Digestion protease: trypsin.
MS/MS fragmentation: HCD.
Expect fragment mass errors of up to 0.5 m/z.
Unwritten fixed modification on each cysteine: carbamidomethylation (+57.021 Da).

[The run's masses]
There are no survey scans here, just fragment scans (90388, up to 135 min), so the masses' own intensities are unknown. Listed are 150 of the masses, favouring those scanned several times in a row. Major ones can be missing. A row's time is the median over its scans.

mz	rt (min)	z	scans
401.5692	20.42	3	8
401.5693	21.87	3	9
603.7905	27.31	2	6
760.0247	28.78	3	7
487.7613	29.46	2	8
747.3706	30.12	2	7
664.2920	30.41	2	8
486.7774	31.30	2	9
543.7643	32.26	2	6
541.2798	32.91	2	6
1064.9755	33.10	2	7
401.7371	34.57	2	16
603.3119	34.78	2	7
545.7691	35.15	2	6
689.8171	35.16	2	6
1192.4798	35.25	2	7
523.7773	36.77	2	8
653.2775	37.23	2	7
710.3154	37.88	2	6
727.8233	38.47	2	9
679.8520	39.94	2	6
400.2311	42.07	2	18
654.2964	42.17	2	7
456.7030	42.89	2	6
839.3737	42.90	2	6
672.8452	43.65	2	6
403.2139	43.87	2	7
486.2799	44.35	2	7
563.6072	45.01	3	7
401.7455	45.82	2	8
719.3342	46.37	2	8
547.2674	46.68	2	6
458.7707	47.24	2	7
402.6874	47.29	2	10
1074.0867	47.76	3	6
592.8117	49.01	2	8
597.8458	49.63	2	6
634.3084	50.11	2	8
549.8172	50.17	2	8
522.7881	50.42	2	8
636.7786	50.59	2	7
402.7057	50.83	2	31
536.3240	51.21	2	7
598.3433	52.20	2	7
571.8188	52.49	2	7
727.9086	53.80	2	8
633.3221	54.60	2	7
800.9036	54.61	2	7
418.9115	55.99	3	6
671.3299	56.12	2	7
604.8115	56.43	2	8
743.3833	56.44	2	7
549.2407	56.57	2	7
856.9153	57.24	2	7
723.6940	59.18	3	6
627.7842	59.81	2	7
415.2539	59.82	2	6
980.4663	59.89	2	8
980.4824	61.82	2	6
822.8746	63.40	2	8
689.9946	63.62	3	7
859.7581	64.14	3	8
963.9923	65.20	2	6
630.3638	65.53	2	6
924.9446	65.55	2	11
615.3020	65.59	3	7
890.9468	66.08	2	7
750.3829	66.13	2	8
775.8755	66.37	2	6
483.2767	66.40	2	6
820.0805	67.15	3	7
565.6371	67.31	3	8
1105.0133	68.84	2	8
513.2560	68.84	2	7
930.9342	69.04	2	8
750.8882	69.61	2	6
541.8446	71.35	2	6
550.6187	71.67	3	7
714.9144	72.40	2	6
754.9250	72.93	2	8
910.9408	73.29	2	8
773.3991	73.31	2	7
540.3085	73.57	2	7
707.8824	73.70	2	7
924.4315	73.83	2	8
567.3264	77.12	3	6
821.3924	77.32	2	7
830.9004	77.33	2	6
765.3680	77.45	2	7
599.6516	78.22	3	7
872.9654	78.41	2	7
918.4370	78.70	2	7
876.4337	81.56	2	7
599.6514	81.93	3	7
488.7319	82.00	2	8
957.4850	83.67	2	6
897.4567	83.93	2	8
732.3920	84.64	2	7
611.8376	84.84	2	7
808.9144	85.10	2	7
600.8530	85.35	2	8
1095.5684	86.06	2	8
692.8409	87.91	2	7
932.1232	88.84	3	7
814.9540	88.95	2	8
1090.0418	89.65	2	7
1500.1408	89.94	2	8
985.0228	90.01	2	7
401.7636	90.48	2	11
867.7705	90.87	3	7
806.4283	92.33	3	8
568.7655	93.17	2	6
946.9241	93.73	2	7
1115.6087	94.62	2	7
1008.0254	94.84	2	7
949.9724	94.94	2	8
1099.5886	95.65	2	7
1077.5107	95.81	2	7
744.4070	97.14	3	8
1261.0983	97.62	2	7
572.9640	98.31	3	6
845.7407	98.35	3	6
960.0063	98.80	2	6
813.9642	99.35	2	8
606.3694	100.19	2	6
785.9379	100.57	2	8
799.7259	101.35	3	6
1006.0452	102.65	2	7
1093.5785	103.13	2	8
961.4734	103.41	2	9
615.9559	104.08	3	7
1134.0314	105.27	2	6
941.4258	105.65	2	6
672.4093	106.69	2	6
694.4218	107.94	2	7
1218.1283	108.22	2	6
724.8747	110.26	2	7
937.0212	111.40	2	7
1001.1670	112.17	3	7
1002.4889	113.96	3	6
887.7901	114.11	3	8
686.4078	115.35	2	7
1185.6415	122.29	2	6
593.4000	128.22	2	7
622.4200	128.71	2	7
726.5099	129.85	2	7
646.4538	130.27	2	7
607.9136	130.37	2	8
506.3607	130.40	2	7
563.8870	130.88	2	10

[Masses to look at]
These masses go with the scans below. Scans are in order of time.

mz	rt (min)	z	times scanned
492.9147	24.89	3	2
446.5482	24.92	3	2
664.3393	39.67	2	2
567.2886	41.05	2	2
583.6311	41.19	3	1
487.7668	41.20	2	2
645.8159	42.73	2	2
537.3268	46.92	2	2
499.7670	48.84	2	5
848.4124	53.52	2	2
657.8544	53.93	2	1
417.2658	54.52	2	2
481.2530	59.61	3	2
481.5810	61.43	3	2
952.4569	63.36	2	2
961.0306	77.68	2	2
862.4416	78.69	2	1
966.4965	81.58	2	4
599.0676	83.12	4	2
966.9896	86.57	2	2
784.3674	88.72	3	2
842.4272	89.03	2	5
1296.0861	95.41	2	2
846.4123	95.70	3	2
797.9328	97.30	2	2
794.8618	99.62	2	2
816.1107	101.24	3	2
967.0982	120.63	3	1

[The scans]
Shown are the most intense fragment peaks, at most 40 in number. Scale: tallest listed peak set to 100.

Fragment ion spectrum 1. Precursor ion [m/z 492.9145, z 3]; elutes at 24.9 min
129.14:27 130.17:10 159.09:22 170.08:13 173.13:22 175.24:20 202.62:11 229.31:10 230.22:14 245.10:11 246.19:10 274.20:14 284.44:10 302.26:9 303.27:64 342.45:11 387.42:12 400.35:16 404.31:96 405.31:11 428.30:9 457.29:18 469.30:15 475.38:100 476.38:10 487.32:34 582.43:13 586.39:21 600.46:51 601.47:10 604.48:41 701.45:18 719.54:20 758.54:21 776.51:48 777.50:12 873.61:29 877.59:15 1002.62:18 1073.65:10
Rank 1: KAAESLTGDEATGAR
Certainty: 99%
Also possible: -
Identified fragments:
y1	175.24
y3	303.27
b7-H2O^2	342.45
y4-NH3	387.42
b4	400.35
y4	404.31
y4 M+1	405.31
b9-H2O^2	428.30
y5-H2O	457.29
b5-H2O	469.30
y5	475.38
y5 M+1	476.38
b6-H2O	582.43
y6-H2O	586.39
b6	600.46
b6 M+1	601.47
y6	604.48
b7 or y7-H2O	701.45
y7	719.54
b8	758.54
y8	776.51
y8 M+1	777.50
b9	873.61
y9	877.59
b10	1002.62
b11	1073.65

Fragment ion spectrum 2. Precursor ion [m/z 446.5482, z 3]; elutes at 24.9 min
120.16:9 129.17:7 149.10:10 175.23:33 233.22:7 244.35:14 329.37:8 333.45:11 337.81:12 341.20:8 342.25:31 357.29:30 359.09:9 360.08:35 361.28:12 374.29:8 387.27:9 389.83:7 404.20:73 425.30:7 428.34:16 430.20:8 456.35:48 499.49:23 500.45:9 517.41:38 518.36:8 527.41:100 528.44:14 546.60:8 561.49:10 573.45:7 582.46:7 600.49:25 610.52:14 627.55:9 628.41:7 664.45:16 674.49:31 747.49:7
Rank 1: RAEVAM[+15.9949]M[+15.9949]LNDR
Certainty: 99%
Also possible: -
Identified fragments:
a1	129.17
y1	175.23
b6^2	337.81
b3	357.29
y3-NH3	387.27
y3	404.20
a4	428.34
b4	456.35
y4	517.41
y4 M+1	518.36
b5	527.41
b5 M+1	528.44
b10-H2O^2	573.45
y5	664.45
b6	674.49

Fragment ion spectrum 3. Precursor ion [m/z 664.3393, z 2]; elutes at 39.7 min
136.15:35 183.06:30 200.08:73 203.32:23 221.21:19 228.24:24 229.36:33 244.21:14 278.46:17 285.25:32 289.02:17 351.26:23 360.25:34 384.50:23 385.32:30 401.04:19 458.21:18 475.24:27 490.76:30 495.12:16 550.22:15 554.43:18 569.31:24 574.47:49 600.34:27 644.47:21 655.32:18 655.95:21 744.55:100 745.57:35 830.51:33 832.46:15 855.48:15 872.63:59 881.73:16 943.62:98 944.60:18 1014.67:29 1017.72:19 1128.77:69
Rank 1: AQNAAQGIVDAGGR
Certainty: 99%
Also possible: -
Identified fragments:
b2	200.08
y4	360.25
b4	385.32
y5	475.24
y6	574.47
parent-H2O^2	655.32
y8	744.55
y8 M+1	745.57
y9-NH3	855.48
y9	872.63
y10	943.62
y10 M+1	944.60
y11	1014.67
y12	1128.77

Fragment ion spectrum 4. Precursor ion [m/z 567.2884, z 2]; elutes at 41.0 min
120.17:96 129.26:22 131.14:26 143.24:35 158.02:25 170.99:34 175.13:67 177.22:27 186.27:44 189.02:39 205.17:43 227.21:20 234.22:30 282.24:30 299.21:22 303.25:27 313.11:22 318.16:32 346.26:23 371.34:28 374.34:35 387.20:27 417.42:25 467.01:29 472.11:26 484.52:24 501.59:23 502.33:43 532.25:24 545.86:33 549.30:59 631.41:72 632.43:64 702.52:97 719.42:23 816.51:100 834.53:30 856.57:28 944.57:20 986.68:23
Rank 1: FGLNAEQAQR
Certainty: 99%
Also possible: -
Identified fragments:
y1	175.13
a2	177.22
b2	205.17
y2	303.25
b3	318.16
y3	374.34
y4	502.33
y5	631.41
y6	702.52
y7	816.51
y9	986.68

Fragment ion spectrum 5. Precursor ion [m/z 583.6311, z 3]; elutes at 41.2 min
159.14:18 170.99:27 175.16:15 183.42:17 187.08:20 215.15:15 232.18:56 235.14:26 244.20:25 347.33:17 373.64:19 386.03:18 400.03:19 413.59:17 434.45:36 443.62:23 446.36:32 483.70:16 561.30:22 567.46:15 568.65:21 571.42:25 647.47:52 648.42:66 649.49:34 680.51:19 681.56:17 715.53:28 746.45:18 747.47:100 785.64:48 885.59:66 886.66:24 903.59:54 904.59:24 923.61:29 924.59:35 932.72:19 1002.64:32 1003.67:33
Rank 1: RVVTDSGTSVVSDVN[+0.9840]GR
Certainty: 99%
Also possible: -
Identified fragments:
y1	175.16
y2	232.18
y3	347.33
b8-H2O^2	400.03
y4	446.36
y5	561.30
b5	571.42
y13^2	647.47
y6	648.42
y6 M+1	649.49
b7	715.53
y7	747.47
b9-H2O	885.59
b9-H2O M+1	886.66
b9	903.59
b9 M+1	904.59
b10	1002.64

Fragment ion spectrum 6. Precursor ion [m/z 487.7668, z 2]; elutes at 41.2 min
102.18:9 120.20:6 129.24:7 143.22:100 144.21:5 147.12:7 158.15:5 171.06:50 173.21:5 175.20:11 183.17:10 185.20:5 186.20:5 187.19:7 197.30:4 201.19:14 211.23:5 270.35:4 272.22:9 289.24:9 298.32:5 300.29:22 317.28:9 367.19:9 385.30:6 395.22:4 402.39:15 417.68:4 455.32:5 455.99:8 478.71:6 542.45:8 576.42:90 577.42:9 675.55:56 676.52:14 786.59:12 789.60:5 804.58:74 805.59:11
Rank 1: GIEVSSLNR
Certainty: 99%
Also possible: -
Identified fragments:
a2	143.22
y1-NH3	158.15
b2	171.06
y1	175.20
a3 or y2-NH3	272.22
y2	289.24
b3	300.29
y3-NH3	385.30
y3	402.39
y5	576.42
y5 M+1	577.42
y6	675.55
y6 M+1	676.52
y7-H2O	786.59
y7	804.58
y7 M+1	805.59

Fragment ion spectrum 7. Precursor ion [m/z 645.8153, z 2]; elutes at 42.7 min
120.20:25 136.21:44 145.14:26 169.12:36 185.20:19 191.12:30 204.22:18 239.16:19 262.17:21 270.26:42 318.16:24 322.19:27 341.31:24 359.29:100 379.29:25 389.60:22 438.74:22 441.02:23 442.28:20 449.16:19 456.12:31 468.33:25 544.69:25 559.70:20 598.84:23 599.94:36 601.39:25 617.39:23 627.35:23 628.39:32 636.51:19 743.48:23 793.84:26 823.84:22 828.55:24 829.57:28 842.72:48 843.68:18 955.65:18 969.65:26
Rank 1: none found

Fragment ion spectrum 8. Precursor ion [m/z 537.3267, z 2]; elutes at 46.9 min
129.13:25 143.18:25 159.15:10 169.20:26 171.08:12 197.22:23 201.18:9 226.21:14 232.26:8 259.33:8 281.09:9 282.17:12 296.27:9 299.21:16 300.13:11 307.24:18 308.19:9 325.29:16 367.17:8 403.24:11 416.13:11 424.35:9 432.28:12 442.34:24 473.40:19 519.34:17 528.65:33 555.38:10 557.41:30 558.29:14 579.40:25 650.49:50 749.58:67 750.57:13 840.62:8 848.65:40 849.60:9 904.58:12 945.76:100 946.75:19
Rank 1: KPVVAFISGR
Certainty: 99%
Also possible: -
Identified fragments:
b2	226.21
y2	232.26
b3-H2O	307.24
b3	325.29
b4	424.35
y4	432.28
y9^2	473.40
parent-H2O^2	528.65
y5	579.40
y6	650.49
y7	749.58
y7 M+1	750.57
y8	848.65
y8 M+1	849.60
y9	945.76
y9 M+1	946.75

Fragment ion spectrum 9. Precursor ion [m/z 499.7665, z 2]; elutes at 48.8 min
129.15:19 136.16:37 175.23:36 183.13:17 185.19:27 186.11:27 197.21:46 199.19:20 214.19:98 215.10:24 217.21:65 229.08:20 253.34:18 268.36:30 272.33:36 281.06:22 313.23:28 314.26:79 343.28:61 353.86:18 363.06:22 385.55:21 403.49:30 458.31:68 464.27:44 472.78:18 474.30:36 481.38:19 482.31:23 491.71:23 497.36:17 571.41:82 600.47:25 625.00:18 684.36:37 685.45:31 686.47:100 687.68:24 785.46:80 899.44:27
Rank 1: VNVDLDAPR
Certainty: 99%
Also possible: -
Identified fragments:
y1	175.23
b2-NH3	197.21
b2	214.19
y2	272.33
b3	313.23
y3	343.28
y4	458.31
y5	571.41
y6	686.47
y7	785.46
y8	899.44

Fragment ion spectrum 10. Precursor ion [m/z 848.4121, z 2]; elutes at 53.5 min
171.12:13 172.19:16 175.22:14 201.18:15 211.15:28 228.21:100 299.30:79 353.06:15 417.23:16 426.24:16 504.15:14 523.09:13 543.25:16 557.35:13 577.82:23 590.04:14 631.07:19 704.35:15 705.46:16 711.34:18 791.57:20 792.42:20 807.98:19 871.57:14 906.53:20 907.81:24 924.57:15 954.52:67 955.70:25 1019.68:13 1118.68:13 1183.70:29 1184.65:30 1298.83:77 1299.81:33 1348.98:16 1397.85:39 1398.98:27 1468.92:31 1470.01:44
Rank 1: VQAVDTQYSEETGLR
Certainty: 99%
Also possible: -
Identified fragments:
y1	175.22
b2-NH3	211.15
b2	228.21
b3	299.30
y5-H2O	557.35
y6	704.35
y7	791.57
y8	954.52
y8 M+1	955.70
y10	1183.70
y11	1298.83
y11 M+1	1299.81
y12	1397.85
y12 M+1	1398.98
y13	1468.92

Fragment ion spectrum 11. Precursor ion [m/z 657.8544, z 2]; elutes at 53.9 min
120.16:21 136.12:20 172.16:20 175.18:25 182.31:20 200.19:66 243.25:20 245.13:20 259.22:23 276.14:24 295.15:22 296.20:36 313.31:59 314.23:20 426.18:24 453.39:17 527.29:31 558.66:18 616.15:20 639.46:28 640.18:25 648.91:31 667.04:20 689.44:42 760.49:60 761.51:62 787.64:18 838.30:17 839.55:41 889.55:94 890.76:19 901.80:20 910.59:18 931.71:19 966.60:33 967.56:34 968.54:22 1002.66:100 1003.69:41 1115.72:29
Rank 1: QAILEAANVTER
Certainty: 98%
Also possible: -
Identified fragments:
a2	172.16
y1	175.18
b2-H2O	182.31
b2	200.19
b3-H2O	295.15
b3-NH3	296.20
b3	313.31
y10^2	558.66
parent-H2O^2	648.91
y6	689.44
y7	760.49
y8	889.55
b9	910.59
y9	1002.66
y9 M+1	1003.69
y10	1115.72

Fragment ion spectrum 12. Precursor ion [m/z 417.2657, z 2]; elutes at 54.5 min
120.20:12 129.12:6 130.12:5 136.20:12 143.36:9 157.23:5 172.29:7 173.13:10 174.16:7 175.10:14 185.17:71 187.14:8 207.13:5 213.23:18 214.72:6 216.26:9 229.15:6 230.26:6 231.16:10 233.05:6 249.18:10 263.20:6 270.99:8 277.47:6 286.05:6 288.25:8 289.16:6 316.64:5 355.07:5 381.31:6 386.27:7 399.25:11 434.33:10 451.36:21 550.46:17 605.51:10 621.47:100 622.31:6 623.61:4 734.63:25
Rank 1: VLAVYIR
Certainty: 99%
Also possible: -
Identified fragments:
Imm-Y	136.20
y1-H2O	157.23
y1	175.10
a2	185.17
b2	213.23
y2	288.25
y3-NH3	434.33
y3	451.36
y4	550.46
y5	621.47
y5 M+1	622.31
y6	734.63

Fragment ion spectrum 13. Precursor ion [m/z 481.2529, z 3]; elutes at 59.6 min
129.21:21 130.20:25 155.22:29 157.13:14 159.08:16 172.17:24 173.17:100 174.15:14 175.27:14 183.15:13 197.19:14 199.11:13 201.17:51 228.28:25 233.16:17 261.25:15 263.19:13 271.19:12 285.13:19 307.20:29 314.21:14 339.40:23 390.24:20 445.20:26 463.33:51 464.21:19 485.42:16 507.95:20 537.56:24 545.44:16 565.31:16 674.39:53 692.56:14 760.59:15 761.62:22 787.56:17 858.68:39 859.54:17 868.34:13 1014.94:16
Rank 1: AELNGVALHFEGGK
Certainty: 99%
Also possible: -
Identified fragments:
y1-H2O	129.21
y1-NH3	130.20
a2	173.17
b2-H2O	183.15
b2	201.17
y3	261.25
b3	314.21
y4	390.24
b5	485.42
y10^2	507.95
y5	537.56
y6	674.39
y7	787.56
y8	858.68
y8 M+1	859.54

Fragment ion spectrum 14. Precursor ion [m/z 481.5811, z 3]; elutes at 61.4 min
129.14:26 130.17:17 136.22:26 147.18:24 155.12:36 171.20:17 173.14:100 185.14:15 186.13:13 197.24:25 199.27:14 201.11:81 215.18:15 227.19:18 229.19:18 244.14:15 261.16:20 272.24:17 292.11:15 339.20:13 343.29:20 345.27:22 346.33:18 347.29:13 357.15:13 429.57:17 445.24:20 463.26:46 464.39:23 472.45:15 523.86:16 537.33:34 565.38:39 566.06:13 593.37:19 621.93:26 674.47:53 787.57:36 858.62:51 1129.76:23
Compared with scan 13, the neutral mass is about 0.98 Da heavier. The peaks in common include that scan's b2, y3, y5, y6, y7 and y8.
Rank 1: AELN[+0.9840]GVALHFEGGK
Certainty: 90%
Also possible: -
Identified fragments:
y1	147.18
a2	173.14
b2	201.11
y3	261.16
y10^3	339.20
b4 or y8^2	429.57
y5	537.33
y11^2	565.38
y12^2	621.93
y6	674.47
y7	787.57
y8	858.62
y11	1129.76

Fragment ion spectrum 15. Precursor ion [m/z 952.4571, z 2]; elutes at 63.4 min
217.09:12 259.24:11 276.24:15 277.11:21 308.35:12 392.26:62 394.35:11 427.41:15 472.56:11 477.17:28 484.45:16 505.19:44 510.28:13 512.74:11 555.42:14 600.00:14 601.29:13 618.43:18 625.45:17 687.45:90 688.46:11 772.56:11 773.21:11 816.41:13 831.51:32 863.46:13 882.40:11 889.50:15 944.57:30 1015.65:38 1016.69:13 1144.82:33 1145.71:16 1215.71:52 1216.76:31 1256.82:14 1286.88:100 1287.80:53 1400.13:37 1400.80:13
Rank 1: M[+15.9949]EDILAAEAQEPQSVTR
Certainty: 99%
Also possible: -
Identified fragments:
y2-NH3 or b2-H2O	259.24
y2	276.24
b2	277.11
b3	392.26
b4	505.19
b5	618.43
y6	687.45
y6 M+1	688.46
y7	816.41
b8	889.50
y8	944.57
y9	1015.65
y9 M+1	1016.69
y10	1144.82
y10 M+1	1145.71
y11	1215.71
y11 M+1	1216.76
y12	1286.88
y12 M+1	1287.80

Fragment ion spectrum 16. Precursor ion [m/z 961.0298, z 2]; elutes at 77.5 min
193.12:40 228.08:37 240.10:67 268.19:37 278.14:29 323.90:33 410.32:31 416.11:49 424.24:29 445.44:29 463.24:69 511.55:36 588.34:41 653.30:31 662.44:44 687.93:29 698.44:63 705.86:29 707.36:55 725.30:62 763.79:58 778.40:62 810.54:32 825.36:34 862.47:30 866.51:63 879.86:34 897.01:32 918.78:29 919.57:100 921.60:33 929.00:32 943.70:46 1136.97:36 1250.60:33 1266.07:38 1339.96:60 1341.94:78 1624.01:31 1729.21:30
Rank 1: LAQEHQLVQLSTGDILR
Certainty: 60%
Also possible: -
Identified fragments:
b4-H2O	424.24
b6	707.36
b8	919.57

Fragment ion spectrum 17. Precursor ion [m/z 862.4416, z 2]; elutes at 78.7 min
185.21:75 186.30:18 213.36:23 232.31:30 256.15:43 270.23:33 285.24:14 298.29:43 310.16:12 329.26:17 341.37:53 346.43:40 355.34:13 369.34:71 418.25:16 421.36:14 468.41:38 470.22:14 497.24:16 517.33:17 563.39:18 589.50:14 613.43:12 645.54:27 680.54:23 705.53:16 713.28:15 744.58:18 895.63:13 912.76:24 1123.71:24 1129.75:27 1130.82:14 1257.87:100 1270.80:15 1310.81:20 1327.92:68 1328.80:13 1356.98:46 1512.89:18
Rank 1: LALVGFNNSQYVADGR
Certainty: 99%
Also possible: -
Identified fragments:
b2	185.21
y2	232.31
a3	270.23
b3	298.29
y3-H2O	329.26
a4	369.34
y4	418.25
y5	517.33
y6	680.54
y8	895.63
y10	1123.71
y11	1270.80
y12-NH3	1310.81
y12	1327.92
y12 M+1	1328.80

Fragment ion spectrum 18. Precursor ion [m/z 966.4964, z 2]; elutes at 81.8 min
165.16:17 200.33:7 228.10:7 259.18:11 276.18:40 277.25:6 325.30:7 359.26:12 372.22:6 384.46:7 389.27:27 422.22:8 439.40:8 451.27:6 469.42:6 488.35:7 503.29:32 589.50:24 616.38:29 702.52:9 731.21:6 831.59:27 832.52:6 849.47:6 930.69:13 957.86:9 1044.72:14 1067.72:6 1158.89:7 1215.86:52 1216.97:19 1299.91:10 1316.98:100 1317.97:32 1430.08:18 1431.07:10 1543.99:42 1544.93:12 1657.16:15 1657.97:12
Rank 1: M[+15.9949]QLNITGNNVEITEALR
Certainty: 99%
Also possible: -
Identified fragments:
b2-NH3	259.18
b2	276.18
y3	359.26
b3-NH3	372.22
b3	389.27
y4	488.35
b4	503.29
y5	589.50
b5	616.38
y6	702.52
y7	831.59
y7 M+1	832.52
y8	930.69
parent-H2O^2	957.86
y9	1044.72
y10	1158.89
y11	1215.86
y11 M+1	1216.97
y12-NH3	1299.91
y12	1316.98
y12 M+1	1317.97
y13	1430.08
y13 M+1	1431.07
y14	1543.99
y14 M+1	1544.93
y15	1657.16
y15 M+1	1657.97

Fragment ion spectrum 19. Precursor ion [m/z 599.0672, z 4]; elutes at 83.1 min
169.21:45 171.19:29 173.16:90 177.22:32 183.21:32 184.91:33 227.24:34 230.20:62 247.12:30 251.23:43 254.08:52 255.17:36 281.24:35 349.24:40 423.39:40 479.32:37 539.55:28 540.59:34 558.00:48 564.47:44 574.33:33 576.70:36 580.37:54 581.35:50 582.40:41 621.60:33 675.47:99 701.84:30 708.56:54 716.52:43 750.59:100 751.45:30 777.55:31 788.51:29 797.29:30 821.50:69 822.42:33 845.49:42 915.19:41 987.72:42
Rank 1: ATVPVALHLDHGSSYESALNAIK
Certainty: 90%
Also possible: -
Identified fragments:
b2	173.16
b6	539.55
y7	716.52
y8	845.49

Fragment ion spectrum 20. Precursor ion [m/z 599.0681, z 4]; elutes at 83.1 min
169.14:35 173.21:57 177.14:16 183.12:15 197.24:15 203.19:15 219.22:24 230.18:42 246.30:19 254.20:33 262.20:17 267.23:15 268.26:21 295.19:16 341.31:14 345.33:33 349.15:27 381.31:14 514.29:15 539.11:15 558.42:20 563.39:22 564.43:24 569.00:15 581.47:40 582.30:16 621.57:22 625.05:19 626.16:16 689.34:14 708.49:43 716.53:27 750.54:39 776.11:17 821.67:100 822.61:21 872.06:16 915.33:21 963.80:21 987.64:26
Rank 1: ATVPVALHLDHGSSYESALNAIK
Certainty: 90%
Also possible: -
Identified fragments:
b2	173.21
b3-H2O	254.20
a4	341.31
y5	558.42
b11-H2O^2	569.00
y16^3	581.47
y13^2	689.34
y20^3	708.49
y7	716.53
y18^2	963.80

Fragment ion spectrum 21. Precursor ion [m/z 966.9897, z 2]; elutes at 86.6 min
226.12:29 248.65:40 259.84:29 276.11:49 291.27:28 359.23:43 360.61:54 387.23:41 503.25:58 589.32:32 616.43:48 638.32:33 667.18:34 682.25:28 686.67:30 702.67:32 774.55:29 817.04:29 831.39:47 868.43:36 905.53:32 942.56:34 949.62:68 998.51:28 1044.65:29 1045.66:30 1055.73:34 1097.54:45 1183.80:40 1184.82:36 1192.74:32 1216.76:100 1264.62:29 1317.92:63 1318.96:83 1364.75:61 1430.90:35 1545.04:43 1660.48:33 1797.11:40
Compared with scan 18, the neutral mass is about 0.99 Da heavier. Shared peaks include that scan's b2, b4, b5, y3, y5, y6, y7 and y9.
Rank 1: M[+15.9949]QLNITGN[+0.9840]NVEITEALR
Certainty: 70%
Also possible: M[+15.9949]QLNITGNN[+0.9840]VEITEALR (30%)
Identified fragments (best match):
b2	276.11
y3	359.23
b4	503.25
y5	589.32
b5	616.43
y6	702.67
b7	774.55
y7	831.39
y9	1044.65
y11	1216.76
y12	1317.92
y13	1430.90
y14	1545.04

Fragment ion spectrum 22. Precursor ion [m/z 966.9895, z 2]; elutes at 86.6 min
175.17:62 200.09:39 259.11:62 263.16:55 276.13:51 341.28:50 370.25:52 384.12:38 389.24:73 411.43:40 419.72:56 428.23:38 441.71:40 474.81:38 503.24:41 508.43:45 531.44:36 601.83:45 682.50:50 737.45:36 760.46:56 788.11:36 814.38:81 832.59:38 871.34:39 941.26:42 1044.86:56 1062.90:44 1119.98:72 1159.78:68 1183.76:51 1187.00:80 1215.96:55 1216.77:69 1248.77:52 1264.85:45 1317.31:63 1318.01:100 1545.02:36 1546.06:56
Compared with scan 18, the neutral mass is about 0.99 Da heavier. The peaks in common include that scan's b2, b3, b4 and y9.
Rank 1: M[+15.9949]QLNITGN[+0.9840]NVEITEALR
Certainty: 55%
Also possible: M[+15.9949]QLNITGNN[+0.9840]VEITEALR (15%)
Identified fragments (best match):
y1	175.17
b2-NH3	259.11
b2	276.13
y3-H2O	341.28
b3	389.24
b4	503.24
y9	1044.86
y10	1159.78
y11	1216.77
y12	1318.01
y14	1545.02

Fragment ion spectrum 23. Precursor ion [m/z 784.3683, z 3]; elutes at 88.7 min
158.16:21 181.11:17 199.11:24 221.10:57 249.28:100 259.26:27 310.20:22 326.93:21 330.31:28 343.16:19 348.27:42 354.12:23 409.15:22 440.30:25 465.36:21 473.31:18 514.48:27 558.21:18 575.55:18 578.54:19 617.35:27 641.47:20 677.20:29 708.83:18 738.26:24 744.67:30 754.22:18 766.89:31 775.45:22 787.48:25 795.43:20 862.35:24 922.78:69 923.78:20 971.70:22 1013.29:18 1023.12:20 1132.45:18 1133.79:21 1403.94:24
Rank 1: none found

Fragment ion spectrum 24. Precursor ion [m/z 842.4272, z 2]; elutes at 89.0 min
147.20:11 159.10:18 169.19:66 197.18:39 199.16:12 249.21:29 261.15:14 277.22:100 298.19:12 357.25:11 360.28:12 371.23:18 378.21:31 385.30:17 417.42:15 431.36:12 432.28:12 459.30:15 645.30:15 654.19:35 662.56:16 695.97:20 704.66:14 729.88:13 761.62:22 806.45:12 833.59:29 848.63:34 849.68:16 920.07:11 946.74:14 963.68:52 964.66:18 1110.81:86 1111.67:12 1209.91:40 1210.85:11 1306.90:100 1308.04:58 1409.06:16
Rank 1: FETPVFDSVTEATIK
Certainty: 99%
Also possible: -
Identified fragments:
y1	147.20
a2	249.21
b2	277.22
b3-H2O	360.28
b3	378.21
y12^2	654.19
y6	662.56
y13^2	704.66
y7	761.62
parent-H2O^2	833.59
y8	848.63
y8 M+1	849.68
y9	963.68
y9 M+1	964.66
y10	1110.81
y10 M+1	1111.67
y11	1209.91
y11 M+1	1210.85
y12	1306.90
y12 M+1	1308.04

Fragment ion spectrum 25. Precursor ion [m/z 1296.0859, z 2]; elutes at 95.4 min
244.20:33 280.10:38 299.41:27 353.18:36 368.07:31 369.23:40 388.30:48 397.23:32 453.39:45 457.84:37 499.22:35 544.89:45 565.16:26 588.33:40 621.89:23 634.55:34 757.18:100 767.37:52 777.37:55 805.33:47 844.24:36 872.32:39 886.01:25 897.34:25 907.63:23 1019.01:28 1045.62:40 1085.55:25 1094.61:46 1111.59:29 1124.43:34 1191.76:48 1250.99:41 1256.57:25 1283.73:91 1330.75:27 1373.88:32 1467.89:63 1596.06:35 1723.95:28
Rank 1: AGFGSDADFQQALTQTGYGSADDLR
Certainty: 60%
Also possible: -
Identified fragments:
b7-H2O	588.33
b11	1124.43
y12	1283.73
y14	1467.89
y15	1596.06
y16	1723.95

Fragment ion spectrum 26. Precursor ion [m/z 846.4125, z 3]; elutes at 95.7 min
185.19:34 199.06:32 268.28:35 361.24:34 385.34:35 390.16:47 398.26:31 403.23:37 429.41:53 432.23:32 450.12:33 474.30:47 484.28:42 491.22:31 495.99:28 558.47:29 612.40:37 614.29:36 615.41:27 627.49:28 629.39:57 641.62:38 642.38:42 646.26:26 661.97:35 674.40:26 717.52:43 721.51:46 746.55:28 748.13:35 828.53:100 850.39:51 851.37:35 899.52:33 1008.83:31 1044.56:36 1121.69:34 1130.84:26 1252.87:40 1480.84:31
Rank 1: not identified

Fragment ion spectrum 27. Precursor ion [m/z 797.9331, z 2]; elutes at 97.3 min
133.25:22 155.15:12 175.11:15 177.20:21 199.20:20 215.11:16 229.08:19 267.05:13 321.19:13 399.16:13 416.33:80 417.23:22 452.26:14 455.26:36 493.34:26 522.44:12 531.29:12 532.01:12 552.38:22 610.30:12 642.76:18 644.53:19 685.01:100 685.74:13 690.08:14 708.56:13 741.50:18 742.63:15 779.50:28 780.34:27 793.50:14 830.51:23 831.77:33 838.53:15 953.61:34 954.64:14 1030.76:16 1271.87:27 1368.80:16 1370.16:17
Rank 1: ILPGPSSLWLDPSGR
Certainty: 99%
Also possible: -
Identified fragments:
y1	175.11
a2	199.20
y4	416.33
y4 M+1	417.23
y5	531.29
y6	644.53
y13^2	685.01
y14^2	741.50
y7	830.51
y9	1030.76
y12	1271.87
y13	1368.80

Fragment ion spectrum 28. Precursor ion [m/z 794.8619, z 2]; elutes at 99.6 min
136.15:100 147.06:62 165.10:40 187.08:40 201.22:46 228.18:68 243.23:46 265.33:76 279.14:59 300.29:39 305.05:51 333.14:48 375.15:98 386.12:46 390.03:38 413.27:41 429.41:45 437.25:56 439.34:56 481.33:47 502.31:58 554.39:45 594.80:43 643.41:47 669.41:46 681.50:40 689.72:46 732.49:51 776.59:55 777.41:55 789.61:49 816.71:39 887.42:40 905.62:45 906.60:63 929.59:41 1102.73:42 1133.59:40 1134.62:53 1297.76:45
Rank 1: EYYDLEGLWSDAK
Certainty: 90%
Also possible: -
Identified fragments:
Imm-Y	136.15
y1	147.06
y3	333.14
y7	776.59
y8	905.62
y10	1133.59

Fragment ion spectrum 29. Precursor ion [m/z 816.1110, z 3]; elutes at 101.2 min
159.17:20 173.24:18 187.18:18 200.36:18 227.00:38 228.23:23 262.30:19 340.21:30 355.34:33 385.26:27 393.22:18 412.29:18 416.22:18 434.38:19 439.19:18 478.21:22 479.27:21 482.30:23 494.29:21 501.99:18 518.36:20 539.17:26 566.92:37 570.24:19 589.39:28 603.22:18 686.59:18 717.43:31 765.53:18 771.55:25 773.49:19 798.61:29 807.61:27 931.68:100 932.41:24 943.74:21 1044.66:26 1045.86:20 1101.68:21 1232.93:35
Rank 1: AKPEEFIQTGISTIDVQTSLIR
Certainty: 90%
Also possible: -
Identified fragments:
b2	200.36
y5	589.39
y6	717.43
y7-H2O or b7-NH3	798.61
y8	931.68
b8	943.74
y9 or b9	1044.66
b10	1101.68
y11	1232.93

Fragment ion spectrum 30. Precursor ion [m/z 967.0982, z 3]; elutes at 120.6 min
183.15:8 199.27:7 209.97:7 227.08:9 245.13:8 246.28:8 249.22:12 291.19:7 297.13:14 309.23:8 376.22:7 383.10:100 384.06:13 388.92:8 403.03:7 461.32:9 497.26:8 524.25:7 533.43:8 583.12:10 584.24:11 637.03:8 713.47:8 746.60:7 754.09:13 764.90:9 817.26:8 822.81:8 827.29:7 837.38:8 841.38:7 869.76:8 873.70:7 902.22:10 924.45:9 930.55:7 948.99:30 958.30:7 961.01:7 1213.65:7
Rank 1: no confident match

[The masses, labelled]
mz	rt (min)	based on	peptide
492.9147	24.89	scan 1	KAAESLTGDEATGAR
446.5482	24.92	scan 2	RAEVAM[+15.9949]M[+15.9949]LNDR
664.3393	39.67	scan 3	AQNAAQGIVDAGGR
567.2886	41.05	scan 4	FGLNAEQAQR
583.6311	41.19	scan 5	RVVTDSGTSVVSDVN[+0.9840]GR
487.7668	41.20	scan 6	GIEVSSLNR
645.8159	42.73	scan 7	unlabelled
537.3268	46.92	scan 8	KPVVAFISGR
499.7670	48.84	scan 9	VNVDLDAPR
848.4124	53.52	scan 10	VQAVDTQYSEETGLR
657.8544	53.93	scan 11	QAILEAANVTER
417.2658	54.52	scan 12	VLAVYIR
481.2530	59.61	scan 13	AELNGVALHFEGGK
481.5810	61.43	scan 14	AELN[+0.9840]GVALHFEGGK
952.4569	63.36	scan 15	M[+15.9949]EDILAAEAQEPQSVTR
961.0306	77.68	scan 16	LAQEHQLVQLSTGDILR (uncertain)
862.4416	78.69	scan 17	LALVGFNNSQYVADGR
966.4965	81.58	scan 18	M[+15.9949]QLNITGNNVEITEALR
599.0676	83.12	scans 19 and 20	ATVPVALHLDHGSSYESALNAIK
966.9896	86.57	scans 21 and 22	M[+15.9949]QLNITGN[+0.9840]NVEITEALR (site uncertain)
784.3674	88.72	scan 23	unlabelled
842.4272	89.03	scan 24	FETPVFDSVTEATIK
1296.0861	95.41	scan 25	AGFGSDADFQQALTQTGYGSADDLR (uncertain)
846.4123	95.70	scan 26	unlabelled
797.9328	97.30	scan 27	ILPGPSSLWLDPSGR
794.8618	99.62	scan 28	EYYDLEGLWSDAK
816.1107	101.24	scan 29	AKPEEFIQTGISTIDVQTSLIR
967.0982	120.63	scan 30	unlabelled